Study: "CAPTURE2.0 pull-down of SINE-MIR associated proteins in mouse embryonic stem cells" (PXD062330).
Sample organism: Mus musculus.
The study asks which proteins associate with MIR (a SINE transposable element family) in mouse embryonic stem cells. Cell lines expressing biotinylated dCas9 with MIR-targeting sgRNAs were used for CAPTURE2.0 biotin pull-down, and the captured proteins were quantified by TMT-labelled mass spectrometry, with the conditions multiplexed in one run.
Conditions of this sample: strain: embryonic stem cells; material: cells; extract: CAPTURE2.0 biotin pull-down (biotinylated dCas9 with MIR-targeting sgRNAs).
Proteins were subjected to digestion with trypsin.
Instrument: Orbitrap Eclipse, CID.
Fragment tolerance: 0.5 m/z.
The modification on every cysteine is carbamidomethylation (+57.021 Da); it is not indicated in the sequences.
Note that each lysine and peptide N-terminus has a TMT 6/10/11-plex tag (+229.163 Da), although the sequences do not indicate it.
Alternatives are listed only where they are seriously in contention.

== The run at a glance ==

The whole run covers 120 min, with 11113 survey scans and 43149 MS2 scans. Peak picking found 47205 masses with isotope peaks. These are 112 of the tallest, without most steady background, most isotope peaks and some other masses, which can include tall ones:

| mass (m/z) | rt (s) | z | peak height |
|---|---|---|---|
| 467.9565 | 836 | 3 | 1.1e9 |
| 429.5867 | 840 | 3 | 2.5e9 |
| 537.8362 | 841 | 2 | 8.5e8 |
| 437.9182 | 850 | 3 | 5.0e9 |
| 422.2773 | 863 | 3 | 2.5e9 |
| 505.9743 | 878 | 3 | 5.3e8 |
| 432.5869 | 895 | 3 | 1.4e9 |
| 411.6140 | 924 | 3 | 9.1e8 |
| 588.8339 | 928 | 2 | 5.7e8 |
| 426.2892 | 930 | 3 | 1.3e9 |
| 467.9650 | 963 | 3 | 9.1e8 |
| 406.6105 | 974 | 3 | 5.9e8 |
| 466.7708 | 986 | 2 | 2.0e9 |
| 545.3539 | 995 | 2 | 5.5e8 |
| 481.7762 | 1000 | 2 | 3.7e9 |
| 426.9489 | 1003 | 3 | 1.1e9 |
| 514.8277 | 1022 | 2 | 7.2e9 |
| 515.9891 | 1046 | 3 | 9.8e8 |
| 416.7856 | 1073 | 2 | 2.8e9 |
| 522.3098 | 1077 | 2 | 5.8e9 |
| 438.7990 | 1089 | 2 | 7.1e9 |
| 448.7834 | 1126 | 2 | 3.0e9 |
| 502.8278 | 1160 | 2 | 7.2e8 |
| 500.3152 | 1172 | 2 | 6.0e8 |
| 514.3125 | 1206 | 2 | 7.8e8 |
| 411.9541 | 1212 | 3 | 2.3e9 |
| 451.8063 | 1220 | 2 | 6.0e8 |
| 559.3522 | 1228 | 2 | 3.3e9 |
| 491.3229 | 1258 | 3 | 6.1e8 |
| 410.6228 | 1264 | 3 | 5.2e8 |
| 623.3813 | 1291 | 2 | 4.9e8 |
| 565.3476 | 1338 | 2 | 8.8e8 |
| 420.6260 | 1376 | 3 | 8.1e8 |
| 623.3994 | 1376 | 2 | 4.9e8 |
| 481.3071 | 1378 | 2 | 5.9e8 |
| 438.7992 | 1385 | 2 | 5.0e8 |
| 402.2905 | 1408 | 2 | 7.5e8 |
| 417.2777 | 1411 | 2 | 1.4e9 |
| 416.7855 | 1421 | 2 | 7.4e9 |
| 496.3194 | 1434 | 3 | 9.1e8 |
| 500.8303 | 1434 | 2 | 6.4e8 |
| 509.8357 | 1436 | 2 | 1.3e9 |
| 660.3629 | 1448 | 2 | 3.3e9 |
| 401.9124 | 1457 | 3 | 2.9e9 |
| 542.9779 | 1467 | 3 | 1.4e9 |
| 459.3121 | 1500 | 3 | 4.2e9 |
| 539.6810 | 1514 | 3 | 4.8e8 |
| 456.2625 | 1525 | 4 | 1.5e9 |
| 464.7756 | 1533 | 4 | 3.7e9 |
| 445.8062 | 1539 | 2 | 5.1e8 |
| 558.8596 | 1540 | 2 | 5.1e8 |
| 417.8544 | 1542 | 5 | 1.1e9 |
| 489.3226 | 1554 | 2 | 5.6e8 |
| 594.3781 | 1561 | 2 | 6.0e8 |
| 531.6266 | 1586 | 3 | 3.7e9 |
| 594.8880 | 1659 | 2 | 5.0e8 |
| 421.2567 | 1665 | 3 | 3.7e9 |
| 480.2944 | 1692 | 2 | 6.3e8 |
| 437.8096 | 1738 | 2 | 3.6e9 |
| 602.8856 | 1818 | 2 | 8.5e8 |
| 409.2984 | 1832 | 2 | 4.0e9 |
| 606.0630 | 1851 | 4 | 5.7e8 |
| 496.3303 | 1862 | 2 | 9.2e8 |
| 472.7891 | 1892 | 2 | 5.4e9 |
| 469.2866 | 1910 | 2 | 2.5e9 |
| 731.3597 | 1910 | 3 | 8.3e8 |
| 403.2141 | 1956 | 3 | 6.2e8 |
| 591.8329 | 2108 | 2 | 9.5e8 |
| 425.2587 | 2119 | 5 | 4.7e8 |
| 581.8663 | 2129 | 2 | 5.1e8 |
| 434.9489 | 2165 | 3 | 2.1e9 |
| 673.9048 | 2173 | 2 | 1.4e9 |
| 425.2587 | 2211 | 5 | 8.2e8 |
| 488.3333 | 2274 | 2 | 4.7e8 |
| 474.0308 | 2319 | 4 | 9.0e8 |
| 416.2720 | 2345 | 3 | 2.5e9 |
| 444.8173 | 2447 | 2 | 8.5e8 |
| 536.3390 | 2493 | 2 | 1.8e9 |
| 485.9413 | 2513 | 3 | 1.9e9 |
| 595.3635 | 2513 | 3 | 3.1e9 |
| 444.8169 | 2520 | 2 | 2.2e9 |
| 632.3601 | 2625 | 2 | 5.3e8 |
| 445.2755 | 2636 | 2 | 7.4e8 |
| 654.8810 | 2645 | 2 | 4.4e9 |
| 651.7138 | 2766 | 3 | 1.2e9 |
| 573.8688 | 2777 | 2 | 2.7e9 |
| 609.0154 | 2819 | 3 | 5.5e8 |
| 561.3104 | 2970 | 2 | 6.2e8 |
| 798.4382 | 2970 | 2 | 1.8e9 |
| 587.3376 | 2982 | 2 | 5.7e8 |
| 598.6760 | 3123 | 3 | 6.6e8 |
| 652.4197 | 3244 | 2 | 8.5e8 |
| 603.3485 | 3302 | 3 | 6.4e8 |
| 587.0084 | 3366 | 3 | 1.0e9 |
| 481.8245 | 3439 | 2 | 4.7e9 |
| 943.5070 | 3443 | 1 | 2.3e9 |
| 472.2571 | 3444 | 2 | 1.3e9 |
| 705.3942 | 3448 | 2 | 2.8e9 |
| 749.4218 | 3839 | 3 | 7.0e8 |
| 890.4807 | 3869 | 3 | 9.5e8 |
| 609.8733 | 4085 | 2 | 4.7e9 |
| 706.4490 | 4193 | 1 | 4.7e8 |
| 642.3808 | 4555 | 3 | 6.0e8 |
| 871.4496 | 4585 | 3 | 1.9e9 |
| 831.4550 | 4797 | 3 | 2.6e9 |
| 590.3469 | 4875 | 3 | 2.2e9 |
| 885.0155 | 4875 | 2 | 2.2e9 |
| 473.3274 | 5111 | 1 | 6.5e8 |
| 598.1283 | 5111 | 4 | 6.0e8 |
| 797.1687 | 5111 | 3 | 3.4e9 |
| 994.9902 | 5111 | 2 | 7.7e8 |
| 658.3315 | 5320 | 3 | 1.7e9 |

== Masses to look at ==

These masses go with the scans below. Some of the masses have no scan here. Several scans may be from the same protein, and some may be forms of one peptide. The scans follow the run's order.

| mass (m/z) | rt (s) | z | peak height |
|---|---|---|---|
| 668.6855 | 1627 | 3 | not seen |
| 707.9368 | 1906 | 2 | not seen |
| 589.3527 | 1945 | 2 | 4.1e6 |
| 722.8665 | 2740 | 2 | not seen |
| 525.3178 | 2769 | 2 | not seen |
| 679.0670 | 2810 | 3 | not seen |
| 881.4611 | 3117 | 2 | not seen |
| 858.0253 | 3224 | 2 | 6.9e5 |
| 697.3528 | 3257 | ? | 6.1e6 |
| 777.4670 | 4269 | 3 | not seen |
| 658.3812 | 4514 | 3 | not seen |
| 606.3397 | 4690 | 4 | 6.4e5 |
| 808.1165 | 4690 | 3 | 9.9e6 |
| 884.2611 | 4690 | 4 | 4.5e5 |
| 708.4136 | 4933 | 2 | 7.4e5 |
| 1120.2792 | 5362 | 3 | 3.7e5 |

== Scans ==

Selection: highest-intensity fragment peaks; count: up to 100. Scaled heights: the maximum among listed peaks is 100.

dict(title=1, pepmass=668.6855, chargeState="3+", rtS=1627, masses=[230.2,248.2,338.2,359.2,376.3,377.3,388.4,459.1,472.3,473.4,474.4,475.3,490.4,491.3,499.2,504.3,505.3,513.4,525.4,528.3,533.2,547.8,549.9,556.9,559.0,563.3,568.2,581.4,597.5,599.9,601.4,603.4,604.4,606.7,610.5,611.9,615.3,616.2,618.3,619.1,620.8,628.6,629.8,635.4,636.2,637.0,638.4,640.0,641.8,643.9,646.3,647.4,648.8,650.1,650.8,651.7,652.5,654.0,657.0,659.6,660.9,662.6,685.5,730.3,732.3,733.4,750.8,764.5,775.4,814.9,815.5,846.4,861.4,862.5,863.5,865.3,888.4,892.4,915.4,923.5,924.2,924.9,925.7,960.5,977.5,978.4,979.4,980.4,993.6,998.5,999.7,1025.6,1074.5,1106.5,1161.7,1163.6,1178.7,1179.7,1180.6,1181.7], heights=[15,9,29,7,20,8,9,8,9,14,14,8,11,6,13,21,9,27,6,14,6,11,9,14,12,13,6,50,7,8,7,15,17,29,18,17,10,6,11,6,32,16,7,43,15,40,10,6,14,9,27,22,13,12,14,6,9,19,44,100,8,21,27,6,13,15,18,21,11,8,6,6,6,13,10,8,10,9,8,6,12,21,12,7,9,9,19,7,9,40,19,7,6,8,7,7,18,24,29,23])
Top hit: RMEELHSQEMQK
Match probability: 99%
From: Splicing factor, proline- and glutamine-rich (Sfpq, Q8VIJ6)
Fragment matches:
- y1-NH3, 359.2
- y1, 376.3
- b4²⁺, 388.4
- y6²⁺, 490.4
- y2, 504.3
- y2+i, 505.3
- b6²⁺, 513.4
- b7²⁺, 556.9
- y7²⁺, 559.0
- b8-H2O²⁺, 611.9
- y8²⁺, 615.3
- a3 or y3-NH3, 618.3
- b8²⁺, 620.8
- y3, 635.4
- y3+i, 636.2
- b3, 646.3
- b9²⁺, 685.5
- b10²⁺, 750.8
- y4, 764.5
- b4, 775.4
- b11²⁺, 814.9
- b5, 888.4
- y5, 892.4
- y6, 979.4
- y6+i, 980.4
- b6, 1025.6

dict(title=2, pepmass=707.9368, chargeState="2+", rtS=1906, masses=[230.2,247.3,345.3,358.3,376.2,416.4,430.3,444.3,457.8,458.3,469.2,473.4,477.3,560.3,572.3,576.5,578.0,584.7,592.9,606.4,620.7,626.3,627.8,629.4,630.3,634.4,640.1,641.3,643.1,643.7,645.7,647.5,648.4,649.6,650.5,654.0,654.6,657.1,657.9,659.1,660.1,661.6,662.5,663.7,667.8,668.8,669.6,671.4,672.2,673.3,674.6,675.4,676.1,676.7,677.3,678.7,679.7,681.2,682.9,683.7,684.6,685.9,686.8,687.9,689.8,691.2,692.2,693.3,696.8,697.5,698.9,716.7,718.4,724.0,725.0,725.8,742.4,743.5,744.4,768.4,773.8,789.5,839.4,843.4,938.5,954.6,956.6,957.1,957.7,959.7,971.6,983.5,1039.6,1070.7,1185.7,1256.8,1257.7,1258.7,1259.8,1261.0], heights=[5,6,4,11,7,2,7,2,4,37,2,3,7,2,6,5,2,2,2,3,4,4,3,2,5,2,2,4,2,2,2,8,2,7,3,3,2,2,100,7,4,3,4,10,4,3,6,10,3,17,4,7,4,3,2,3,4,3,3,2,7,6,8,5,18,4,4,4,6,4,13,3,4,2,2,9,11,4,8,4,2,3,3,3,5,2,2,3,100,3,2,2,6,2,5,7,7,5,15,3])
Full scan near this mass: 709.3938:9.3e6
Top hit: QTTSPVPVK
Match probability: 80%
From: Predicted gene 10220 (Gm10220, K7N660), if the peptide is right
Fragment matches:
- b1, 358.3
- y1, 376.2
- y2-NH3, 458.3
- b3, 560.3
- y3, 572.3
- b4-H2O, 629.4
- b4-NH3, 630.3
- b4, 647.5
- b4+i, 648.4
- y4, 671.4
- y4+i, 672.2
- precursor-H2O²⁺, 698.9
- b5, 744.4
- b6, 843.4

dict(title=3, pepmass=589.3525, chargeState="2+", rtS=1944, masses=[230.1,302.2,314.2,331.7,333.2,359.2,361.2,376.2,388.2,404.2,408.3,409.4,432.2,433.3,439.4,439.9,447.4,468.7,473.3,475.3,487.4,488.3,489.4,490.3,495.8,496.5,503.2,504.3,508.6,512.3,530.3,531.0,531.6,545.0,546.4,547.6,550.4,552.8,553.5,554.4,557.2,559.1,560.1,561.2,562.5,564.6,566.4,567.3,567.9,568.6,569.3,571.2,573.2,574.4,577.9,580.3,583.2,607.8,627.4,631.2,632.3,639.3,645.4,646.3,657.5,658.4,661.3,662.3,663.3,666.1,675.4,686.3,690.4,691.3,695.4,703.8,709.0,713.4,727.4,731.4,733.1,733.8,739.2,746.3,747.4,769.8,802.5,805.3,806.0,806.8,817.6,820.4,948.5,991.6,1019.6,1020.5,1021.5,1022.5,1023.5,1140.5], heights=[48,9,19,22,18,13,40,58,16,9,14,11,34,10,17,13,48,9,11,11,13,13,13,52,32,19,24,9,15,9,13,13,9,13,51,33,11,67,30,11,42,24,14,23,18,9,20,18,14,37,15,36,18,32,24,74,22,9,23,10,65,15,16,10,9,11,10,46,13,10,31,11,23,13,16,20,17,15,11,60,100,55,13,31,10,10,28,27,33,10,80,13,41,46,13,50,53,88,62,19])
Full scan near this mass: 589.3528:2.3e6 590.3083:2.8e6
Top hit: MAAEVAK
Match probability: 98%
From: Structural maintenance of chromosomes protein 2 (Smc2, Q8CG48)
Fragment matches:
- a1, 333.2
- b1, 361.2
- y1, 376.2
- a2, 404.2
- b2, 432.2
- b2+i, 433.3
- y2, 447.4
- a3, 475.3
- b3, 503.2
- b3+i, 504.3
- y3, 546.4
- precursor-H2O²⁺, 580.3
- b4, 632.3
- y4-NH3, 658.4
- y4, 675.4
- b5-H2O, 713.4
- b5, 731.4
- y5, 746.3
- y5+i, 747.4
- b6, 802.5
- y6, 817.6

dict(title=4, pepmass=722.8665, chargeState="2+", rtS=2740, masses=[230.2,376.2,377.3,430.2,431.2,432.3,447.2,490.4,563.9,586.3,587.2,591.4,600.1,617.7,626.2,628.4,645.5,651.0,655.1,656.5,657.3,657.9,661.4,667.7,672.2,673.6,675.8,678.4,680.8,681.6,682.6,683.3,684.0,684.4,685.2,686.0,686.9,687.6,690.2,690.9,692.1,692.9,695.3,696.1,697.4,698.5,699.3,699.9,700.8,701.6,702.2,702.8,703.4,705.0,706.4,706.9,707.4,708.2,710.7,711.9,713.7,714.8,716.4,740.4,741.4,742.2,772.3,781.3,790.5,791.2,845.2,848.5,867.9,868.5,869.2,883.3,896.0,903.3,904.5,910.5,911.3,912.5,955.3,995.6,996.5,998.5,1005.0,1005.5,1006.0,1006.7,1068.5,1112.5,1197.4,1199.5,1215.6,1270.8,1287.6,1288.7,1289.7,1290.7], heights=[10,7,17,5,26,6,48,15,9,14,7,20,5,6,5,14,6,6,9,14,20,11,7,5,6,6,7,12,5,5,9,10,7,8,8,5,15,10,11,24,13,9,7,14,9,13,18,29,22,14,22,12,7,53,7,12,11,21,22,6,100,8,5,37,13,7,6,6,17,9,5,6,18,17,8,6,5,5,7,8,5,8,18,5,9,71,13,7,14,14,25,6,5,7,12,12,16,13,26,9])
Top hit: FITEYDNSAR
Match probability: 99%
From: Periphilin-1 (Pphln1, Q8K2H1)
Fragment matches:
- b1, 377.3
- y4-NH3, 430.2
- y4, 447.2
- b2, 490.4
- b3, 591.4
- precursor-H2O²⁺, 713.7
- b5, 883.3
- y8, 955.3
- b6, 998.5
- y9, 1068.5
- b7, 1112.5
- b8, 1199.5

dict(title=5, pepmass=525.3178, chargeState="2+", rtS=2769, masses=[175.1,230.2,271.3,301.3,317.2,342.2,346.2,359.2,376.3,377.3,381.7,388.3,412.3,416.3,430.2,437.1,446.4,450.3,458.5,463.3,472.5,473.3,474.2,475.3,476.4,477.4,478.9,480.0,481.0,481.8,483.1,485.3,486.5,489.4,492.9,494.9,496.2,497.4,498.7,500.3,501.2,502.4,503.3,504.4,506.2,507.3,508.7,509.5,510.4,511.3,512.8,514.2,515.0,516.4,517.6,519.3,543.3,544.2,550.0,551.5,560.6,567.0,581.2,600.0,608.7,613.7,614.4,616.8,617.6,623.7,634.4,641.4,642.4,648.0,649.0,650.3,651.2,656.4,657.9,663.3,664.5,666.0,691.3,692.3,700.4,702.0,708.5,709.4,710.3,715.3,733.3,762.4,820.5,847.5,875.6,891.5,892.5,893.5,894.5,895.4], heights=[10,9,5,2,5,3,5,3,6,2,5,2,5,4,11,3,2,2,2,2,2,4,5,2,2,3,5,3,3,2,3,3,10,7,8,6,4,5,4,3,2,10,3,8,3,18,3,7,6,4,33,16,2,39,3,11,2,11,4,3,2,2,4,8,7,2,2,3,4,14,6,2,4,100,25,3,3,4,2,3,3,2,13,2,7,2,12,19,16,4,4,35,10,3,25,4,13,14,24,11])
Top hit: SVQFALR
Match probability: 99%
From: Periphilin-1 (Pphln1, Q8K2H1)
Fragment matches:
- y1, 175.1
- b1, 317.2
- y3-NH3, 342.2
- y3, 359.2
- a2, 388.3
- b2, 416.3
- y4, 506.2
- precursor-H2O²⁺, 516.4
- b3, 544.2
- y5, 634.4
- b4, 691.3
- b4+i, 692.3
- y6, 733.3
- b5, 762.4
- b6, 875.6

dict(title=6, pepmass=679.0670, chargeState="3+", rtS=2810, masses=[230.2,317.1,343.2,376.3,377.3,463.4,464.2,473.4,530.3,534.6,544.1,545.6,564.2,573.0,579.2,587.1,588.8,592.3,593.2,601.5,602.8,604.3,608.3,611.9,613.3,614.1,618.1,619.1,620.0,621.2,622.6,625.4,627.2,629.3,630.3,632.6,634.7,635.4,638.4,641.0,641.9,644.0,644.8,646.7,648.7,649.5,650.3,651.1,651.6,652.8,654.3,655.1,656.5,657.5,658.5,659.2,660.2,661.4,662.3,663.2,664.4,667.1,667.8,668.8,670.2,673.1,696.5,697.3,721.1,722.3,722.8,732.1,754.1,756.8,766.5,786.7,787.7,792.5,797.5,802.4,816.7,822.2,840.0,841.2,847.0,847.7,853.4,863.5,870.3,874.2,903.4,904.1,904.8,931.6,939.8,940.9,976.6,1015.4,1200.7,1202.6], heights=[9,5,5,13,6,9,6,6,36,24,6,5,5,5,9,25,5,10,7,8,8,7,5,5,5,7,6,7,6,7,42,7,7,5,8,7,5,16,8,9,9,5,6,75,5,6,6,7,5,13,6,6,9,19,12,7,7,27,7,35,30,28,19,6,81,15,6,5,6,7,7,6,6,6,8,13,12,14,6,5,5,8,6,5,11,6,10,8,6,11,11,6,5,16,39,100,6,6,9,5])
Top hit: LTEKELAEAESK
Match probability: 99%
From: Periphilin-1 (Pphln1, Q8K2H1)
Fragment matches:
- b1, 343.2
- y1, 376.3
- y2, 463.4
- b5²⁺, 530.3
- b6²⁺, 587.1
- y3, 592.3
- b7²⁺, 622.6
- y4, 663.2
- precursor-H2O³⁺, 673.1
- y9²⁺, 732.1
- y5, 792.5
- y11²⁺, 847.0
- y6, 863.5
- y7, 976.6

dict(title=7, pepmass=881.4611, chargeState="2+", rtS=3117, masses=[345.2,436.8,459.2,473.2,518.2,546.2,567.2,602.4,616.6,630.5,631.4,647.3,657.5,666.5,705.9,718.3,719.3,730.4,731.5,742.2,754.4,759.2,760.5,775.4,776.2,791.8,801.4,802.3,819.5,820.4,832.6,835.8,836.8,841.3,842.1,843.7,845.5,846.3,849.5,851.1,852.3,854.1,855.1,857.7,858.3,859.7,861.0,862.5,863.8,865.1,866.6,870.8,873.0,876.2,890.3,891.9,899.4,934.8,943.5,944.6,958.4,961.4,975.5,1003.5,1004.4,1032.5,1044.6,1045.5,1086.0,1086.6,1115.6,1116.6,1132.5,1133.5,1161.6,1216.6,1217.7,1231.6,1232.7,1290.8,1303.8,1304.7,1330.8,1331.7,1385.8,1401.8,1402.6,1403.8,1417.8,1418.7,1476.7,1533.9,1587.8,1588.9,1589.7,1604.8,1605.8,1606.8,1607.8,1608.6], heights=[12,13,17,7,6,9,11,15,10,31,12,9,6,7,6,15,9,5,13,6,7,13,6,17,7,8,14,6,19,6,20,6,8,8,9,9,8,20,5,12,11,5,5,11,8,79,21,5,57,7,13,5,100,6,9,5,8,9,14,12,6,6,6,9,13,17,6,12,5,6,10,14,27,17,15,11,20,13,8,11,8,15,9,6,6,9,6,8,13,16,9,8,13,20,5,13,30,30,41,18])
Top hit: DNSTATALEVVAGER
Match probability: 99%
From: Structural maintenance of chromosomes protein 2 (Smc2, Q8CG48)
Fragment matches:
- b1, 345.2
- y8²⁺, 436.8
- b2, 459.2
- a3, 518.2
- b3, 546.2
- y6, 630.5
- y6+i, 631.4
- b4, 647.3
- b5, 718.3
- b5+i, 719.3
- b6-H2O, 801.4
- b6, 819.5
- b6+i, 820.4
- a7, 862.5
- y9, 943.5
- a8, 975.5
- b8, 1003.5
- y10, 1044.6
- y11, 1115.6
- b9, 1132.5
- b9+i, 1133.5
- y12, 1216.6
- b10, 1231.6
- b10+i, 1232.7
- y13, 1303.8
- b11, 1330.8
- b11+i, 1331.7
- b12, 1401.8
- y14, 1417.8
- b14, 1587.8

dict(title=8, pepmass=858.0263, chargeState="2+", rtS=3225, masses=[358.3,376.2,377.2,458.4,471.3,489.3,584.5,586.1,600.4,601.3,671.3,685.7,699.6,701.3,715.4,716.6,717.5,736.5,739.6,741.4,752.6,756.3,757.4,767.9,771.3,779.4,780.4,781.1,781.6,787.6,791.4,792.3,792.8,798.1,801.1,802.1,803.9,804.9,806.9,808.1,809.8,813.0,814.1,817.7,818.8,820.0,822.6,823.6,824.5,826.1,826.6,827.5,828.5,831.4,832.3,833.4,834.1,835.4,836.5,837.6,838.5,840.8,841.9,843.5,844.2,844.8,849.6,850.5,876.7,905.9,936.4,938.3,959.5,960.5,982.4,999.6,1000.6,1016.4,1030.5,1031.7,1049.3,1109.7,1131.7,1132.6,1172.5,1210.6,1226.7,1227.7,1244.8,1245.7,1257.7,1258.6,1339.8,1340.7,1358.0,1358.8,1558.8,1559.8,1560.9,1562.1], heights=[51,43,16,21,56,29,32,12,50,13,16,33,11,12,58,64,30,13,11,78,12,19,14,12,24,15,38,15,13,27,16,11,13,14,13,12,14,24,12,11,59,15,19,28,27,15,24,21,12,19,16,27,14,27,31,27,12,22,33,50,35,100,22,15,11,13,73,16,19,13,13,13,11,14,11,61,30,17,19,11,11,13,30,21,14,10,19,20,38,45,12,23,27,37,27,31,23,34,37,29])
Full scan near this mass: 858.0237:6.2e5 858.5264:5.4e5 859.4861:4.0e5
Top hit: QIITAQDNIIK
Match probability: 99%
From: Structural maintenance of chromosomes protein 2 (Smc2, Q8CG48)
Fragment matches:
- b1, 358.3
- y1, 376.2
- y1+i, 377.2
- b2, 471.3
- y2, 489.3
- b3, 584.5
- b4, 685.7
- y4-NH3, 699.6
- y4, 716.6
- y4+i, 717.5
- y5, 831.4
- y6, 959.5
- b7, 999.6
- b7+i, 1000.6
- y7, 1030.5
- y7+i, 1031.7
- y8, 1131.7
- y8+i, 1132.6
- b9, 1226.7
- y9, 1244.8
- b10, 1339.8
- y10, 1358.0

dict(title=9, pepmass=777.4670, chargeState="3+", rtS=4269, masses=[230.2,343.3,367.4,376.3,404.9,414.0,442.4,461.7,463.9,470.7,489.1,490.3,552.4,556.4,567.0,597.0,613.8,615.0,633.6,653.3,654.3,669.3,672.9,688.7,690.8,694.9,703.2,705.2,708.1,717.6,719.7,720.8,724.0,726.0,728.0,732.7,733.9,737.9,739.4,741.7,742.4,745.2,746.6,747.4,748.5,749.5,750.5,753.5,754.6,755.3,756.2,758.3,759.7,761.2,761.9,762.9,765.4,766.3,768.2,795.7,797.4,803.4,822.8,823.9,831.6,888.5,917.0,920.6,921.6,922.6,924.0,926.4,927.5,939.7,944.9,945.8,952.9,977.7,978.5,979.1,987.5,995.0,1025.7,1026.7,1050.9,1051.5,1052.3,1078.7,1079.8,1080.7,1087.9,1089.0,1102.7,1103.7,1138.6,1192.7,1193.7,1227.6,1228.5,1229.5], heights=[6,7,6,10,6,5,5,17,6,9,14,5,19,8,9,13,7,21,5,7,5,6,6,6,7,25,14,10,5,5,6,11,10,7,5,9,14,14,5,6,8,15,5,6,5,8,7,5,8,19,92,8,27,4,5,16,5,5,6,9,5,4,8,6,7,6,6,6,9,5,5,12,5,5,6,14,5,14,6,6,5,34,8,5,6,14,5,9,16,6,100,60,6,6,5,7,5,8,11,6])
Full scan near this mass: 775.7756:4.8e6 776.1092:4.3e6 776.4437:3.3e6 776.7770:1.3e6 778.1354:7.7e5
Top hit: IVNLQEVLSENEKK
Match probability: 99%
From: Structural maintenance of chromosomes protein 2 (Smc2, Q8CG48)
Fragment matches:
- b1, 343.3
- y1, 376.3
- b2, 442.4
- y4²⁺, 489.1
- b3, 556.4
- y6²⁺, 597.0
- y8²⁺, 703.2
- b5, 797.4
- y10²⁺, 831.6
- b6, 926.4
- b6+i, 927.5
- y13²⁺, 995.0
- b7, 1025.7
- b7+i, 1026.7
- b8, 1138.6
- y6, 1192.7
- y6+i, 1193.7

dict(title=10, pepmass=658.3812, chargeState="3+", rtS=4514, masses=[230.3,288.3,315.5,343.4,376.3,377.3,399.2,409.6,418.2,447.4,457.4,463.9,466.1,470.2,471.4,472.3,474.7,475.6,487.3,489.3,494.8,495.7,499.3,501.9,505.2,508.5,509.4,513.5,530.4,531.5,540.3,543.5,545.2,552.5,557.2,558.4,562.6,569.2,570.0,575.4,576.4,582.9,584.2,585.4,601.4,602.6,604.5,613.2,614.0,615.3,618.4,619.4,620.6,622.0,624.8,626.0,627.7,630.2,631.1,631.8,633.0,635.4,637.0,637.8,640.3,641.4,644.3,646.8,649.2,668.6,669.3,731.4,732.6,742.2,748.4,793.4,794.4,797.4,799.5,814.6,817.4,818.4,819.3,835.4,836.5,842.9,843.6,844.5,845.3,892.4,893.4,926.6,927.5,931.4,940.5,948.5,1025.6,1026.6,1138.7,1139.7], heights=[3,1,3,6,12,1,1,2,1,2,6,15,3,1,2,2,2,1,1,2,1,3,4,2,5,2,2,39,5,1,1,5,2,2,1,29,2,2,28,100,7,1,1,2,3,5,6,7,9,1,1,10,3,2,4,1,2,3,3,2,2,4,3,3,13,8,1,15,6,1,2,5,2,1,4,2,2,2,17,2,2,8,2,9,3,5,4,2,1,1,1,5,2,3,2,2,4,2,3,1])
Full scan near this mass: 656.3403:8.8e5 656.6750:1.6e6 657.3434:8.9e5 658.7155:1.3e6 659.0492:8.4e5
Against scan 9, this peptide measures about 357.26 Da lighter. The peaks in common include that scan's b1, b6, b7, b8 and y1. Shifted by that mass: scan 9's y6 to 835.4 (y5 here).
Top hit: IVNLQEVLSENEK
Match probability: 90%
From: Structural maintenance of chromosomes protein 2 (Smc2, Q8CG48)
Fragment matches:
- b1, 343.4
- y1, 376.3
- y1+i, 377.3
- b6²⁺, 463.9
- y6²⁺, 474.7
- y2, 505.2
- b7²⁺, 513.5
- b8²⁺, 570.0
- y3-H2O, 601.4
- y3, 619.4
- y4-NH3, 731.4
- y4, 748.4
- b12²⁺, 799.5
- y5, 835.4
- y5+i, 836.5
- b6, 926.6
- b6+i, 927.5
- b7, 1025.6
- b7+i, 1026.6
- b8, 1138.7
- b8+i, 1139.7

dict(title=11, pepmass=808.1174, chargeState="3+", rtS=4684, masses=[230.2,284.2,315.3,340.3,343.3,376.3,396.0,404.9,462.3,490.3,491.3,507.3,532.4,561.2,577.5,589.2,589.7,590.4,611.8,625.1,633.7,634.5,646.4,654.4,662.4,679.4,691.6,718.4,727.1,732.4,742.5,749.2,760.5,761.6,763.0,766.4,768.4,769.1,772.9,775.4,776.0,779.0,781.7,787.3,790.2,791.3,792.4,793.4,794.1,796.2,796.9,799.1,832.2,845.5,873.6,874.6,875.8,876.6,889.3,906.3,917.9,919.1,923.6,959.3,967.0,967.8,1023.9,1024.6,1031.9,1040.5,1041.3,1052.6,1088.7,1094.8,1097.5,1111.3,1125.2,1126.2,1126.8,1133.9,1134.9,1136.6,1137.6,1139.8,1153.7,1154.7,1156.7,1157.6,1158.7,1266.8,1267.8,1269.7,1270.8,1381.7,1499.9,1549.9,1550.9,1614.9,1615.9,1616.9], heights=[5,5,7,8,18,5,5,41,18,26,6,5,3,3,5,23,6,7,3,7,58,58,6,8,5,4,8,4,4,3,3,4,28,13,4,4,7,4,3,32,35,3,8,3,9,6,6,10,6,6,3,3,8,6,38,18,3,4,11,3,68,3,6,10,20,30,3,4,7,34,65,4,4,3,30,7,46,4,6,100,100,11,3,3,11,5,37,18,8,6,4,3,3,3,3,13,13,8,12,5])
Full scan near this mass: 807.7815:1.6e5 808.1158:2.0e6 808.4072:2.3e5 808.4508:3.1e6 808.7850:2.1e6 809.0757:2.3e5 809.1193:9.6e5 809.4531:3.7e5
Top hit: LFVGNLPADITEDEFKR
Match probability: 99%
From: Splicing factor, proline- and glutamine-rich (Sfpq, Q8VIJ6)
Fragment matches:
- a1, 315.3
- y3²⁺, 340.3
- b1, 343.3
- y4²⁺, 404.9
- a2 or y5²⁺, 462.3
- b2, 490.3
- b2+i, 491.3
- y2, 532.4
- y8²⁺, 633.7
- b4, 646.4
- y3-NH3, 662.4
- y3, 679.4
- y9²⁺, 691.6
- y10²⁺, 727.1
- b5-H2O, 742.5
- b5, 760.5
- b5+i, 761.6
- y11²⁺, 775.4
- y12²⁺, 832.2
- a6, 845.5
- b6, 873.6
- b6+i, 874.6
- y13²⁺, 889.3
- y14²⁺, 917.9
- y5, 923.6
- y15²⁺, 967.0
- b8-NH3, 1024.6
- y16²⁺, 1040.5
- y6, 1052.6
- y7-NH3, 1136.6
- y7-NH3+i, 1137.6
- y7, 1153.7
- y7+i, 1154.7
- b9, 1156.7
- b9+i, 1157.6
- y8, 1266.8
- y8+i, 1267.8
- b10, 1269.7
- y9, 1381.7
- b12, 1499.9
- y11, 1549.9
- y11+i, 1550.9
- b13, 1614.9

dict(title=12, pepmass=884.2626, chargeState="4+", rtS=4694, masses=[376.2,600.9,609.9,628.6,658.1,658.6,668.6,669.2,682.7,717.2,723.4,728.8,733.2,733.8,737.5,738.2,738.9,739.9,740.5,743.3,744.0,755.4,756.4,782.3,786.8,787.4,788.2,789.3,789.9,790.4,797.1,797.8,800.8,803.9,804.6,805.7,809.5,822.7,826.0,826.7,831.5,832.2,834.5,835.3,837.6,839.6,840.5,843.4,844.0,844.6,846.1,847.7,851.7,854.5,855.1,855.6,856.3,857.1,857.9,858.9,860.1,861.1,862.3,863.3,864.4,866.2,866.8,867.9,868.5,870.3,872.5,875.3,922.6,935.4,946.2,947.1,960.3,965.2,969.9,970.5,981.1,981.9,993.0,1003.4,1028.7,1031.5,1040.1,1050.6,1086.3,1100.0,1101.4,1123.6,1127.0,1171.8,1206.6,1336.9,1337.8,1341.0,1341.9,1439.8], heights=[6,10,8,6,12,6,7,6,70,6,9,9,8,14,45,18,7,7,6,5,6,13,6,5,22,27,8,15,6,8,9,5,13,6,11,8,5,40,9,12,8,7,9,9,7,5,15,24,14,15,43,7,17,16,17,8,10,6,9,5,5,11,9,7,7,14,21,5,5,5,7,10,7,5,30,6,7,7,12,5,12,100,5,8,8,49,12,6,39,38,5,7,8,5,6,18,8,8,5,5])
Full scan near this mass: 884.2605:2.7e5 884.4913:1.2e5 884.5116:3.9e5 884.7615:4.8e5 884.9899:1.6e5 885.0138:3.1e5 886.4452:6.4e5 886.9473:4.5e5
Top hit: VAQNLVGPDNVHVALSLVDYKPELQK
Match probability: 99%
From: Structural maintenance of chromosomes protein 2 (Smc2, Q8CG48)
Fragment matches:
- y1, 376.2
- y6²⁺, 600.9
- y7²⁺, 682.7
- b12²⁺ or b5-H2O, 737.5
- b5, 755.4
- b5+i, 756.4
- b13²⁺, 787.4
- y17³⁺, 804.6
- b14²⁺, 822.7
- y5, 843.4
- y10²⁺, 846.1
- b6, 854.5
- y19³⁺, 875.3
- b16²⁺, 922.6
- y12²⁺, 946.2
- y13²⁺, 981.9
- b18²⁺, 1028.7
- y14²⁺, 1031.5
- b19²⁺, 1086.3
- y15²⁺, 1100.0
- b9, 1123.6
- b11, 1336.9
- b11+i, 1337.8
- y20²⁺, 1341.0

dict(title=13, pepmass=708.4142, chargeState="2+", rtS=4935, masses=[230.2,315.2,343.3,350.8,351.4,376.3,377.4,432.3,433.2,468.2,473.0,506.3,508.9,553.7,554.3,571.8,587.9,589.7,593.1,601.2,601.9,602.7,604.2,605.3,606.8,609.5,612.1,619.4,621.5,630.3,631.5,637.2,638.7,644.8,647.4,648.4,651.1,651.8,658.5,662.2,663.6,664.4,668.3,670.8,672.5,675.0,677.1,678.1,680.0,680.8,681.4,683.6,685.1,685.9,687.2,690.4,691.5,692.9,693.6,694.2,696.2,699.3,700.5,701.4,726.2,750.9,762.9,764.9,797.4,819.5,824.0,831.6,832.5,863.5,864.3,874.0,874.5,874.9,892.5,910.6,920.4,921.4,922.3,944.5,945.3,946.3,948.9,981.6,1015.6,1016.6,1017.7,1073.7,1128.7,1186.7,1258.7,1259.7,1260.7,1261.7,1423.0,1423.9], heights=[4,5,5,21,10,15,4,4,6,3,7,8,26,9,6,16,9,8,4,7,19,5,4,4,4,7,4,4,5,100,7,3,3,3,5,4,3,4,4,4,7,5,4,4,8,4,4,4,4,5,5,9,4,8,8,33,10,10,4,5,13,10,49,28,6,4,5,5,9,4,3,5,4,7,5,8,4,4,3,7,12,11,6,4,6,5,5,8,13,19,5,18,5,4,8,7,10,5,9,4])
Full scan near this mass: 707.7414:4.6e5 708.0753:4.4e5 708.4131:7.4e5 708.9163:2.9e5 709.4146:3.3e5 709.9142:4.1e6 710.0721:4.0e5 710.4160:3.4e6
Top hit: LYIAYQFLR
Match probability: 90%
From: Structural maintenance of chromosomes protein 2 (Smc2, Q8CG48)
Fragment matches:
- a1, 315.2
- b1, 343.3
- b2, 506.3
- b3, 619.4
- b4, 690.4
- b4+i, 691.5
- precursor-H2O²⁺, 699.3
- y5, 726.2
- y6, 797.4
- y7, 910.6
- b6, 981.6
- y8, 1073.7
- b7, 1128.7

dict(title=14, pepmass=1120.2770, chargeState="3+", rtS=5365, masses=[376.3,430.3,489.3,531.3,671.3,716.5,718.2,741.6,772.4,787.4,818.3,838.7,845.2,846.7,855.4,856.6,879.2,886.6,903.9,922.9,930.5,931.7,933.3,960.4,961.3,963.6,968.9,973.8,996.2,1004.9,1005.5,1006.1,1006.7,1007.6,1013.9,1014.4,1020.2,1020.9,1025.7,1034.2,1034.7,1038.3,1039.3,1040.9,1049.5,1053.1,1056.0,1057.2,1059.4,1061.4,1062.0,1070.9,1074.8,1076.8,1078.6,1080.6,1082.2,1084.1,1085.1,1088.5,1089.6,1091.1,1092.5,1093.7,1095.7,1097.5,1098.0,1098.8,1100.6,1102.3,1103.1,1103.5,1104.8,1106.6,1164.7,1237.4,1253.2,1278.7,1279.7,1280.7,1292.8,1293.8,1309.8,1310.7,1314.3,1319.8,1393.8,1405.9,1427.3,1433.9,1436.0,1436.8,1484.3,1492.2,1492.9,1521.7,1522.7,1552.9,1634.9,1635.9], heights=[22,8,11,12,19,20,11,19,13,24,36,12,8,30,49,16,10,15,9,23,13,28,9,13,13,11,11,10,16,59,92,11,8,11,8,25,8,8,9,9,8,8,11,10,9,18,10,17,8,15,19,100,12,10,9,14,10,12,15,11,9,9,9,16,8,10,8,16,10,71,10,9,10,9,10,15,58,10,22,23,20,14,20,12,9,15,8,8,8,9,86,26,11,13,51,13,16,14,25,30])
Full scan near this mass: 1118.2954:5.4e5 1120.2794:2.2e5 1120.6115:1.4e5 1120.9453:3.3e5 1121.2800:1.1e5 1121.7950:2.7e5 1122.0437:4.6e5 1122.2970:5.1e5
Top hit: ISTPLNPGNPVNNQMFIQDYVANLLK
Match probability: 90%
From: Exportin-1 (Xpo1, Q6P5F9)
Fragment matches:
- y1, 376.3
- b2, 430.3
- y2, 489.3
- b3, 531.3
- y4, 716.5
- b5, 741.6
- y5, 787.4
- b14²⁺, 838.7
- b6, 855.4
- y6, 886.6
- b15²⁺, 903.9
- y14²⁺, 963.6
- y15²⁺, 1020.9
- b17²⁺, 1034.2
- y7, 1049.5
- a9, 1095.7
- b18²⁺, 1098.0
- b9-NH3, 1106.6
- y8, 1164.7
- b20²⁺, 1237.4
- y9, 1292.8
- y9+i, 1293.8
- y21²⁺, 1309.8
- b11, 1319.8
- y10, 1405.9
- b12, 1433.9
- b24²⁺, 1436.0
- b25²⁺, 1492.2
- y11, 1552.9

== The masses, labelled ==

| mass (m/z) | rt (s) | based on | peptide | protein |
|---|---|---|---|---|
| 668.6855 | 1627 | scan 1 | RMEELHSQEMQK | Sfpq |
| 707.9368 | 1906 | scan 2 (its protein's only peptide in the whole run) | QTTSPVPVK (uncertain) | Predicted gene 10220 (K7N660), if the peptide is right (rests on one peptide) |
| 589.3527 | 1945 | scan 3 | MAAEVAK | Smc2 |
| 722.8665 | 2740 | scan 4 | FITEYDNSAR | Pphln1 |
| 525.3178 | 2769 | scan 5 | SVQFALR | Pphln1 |
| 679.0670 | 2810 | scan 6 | LTEKELAEAESK | Pphln1 |
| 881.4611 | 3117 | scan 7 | DNSTATALEVVAGER | Smc2 |
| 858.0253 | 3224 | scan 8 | QIITAQDNIIK | Smc2 |
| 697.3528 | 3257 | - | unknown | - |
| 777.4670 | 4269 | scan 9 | IVNLQEVLSENEKK | Smc2 |
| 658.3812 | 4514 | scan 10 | IVNLQEVLSENEK | Smc2 |
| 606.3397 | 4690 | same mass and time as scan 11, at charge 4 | LFVGNLPADITEDEFKR | Sfpq |
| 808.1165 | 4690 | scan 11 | LFVGNLPADITEDEFKR | Sfpq |
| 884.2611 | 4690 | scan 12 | VAQNLVGPDNVHVALSLVDYKPELQK | Smc2 |
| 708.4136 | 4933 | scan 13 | LYIAYQFLR | Smc2 |
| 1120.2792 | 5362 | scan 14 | ISTPLNPGNPVNNQMFIQDYVANLLK | Xpo1 |

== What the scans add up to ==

- Scans 1 and 11: 2 peptides of Splicing factor, proline- and glutamine-rich (Sfpq, Q8VIJ6). These scans cover residues 291-307 and 540-551 of its 699 residues.
- Scans 3, 7, 8, 9, 10, 12 and 13: 7 peptides of Structural maintenance of chromosomes protein 2 (Smc2, Q8CG48). These scans cover residues 233-241, 260-273, 534-548, 593-618, 857-863 and 880-890 of its 1191 residues.
- Scans 4, 5 and 6: 3 peptides of Periphilin-1 (Pphln1, Q8K2H1). These scans cover residues 238-249, 343-349 and 366-375 of its 381 residues.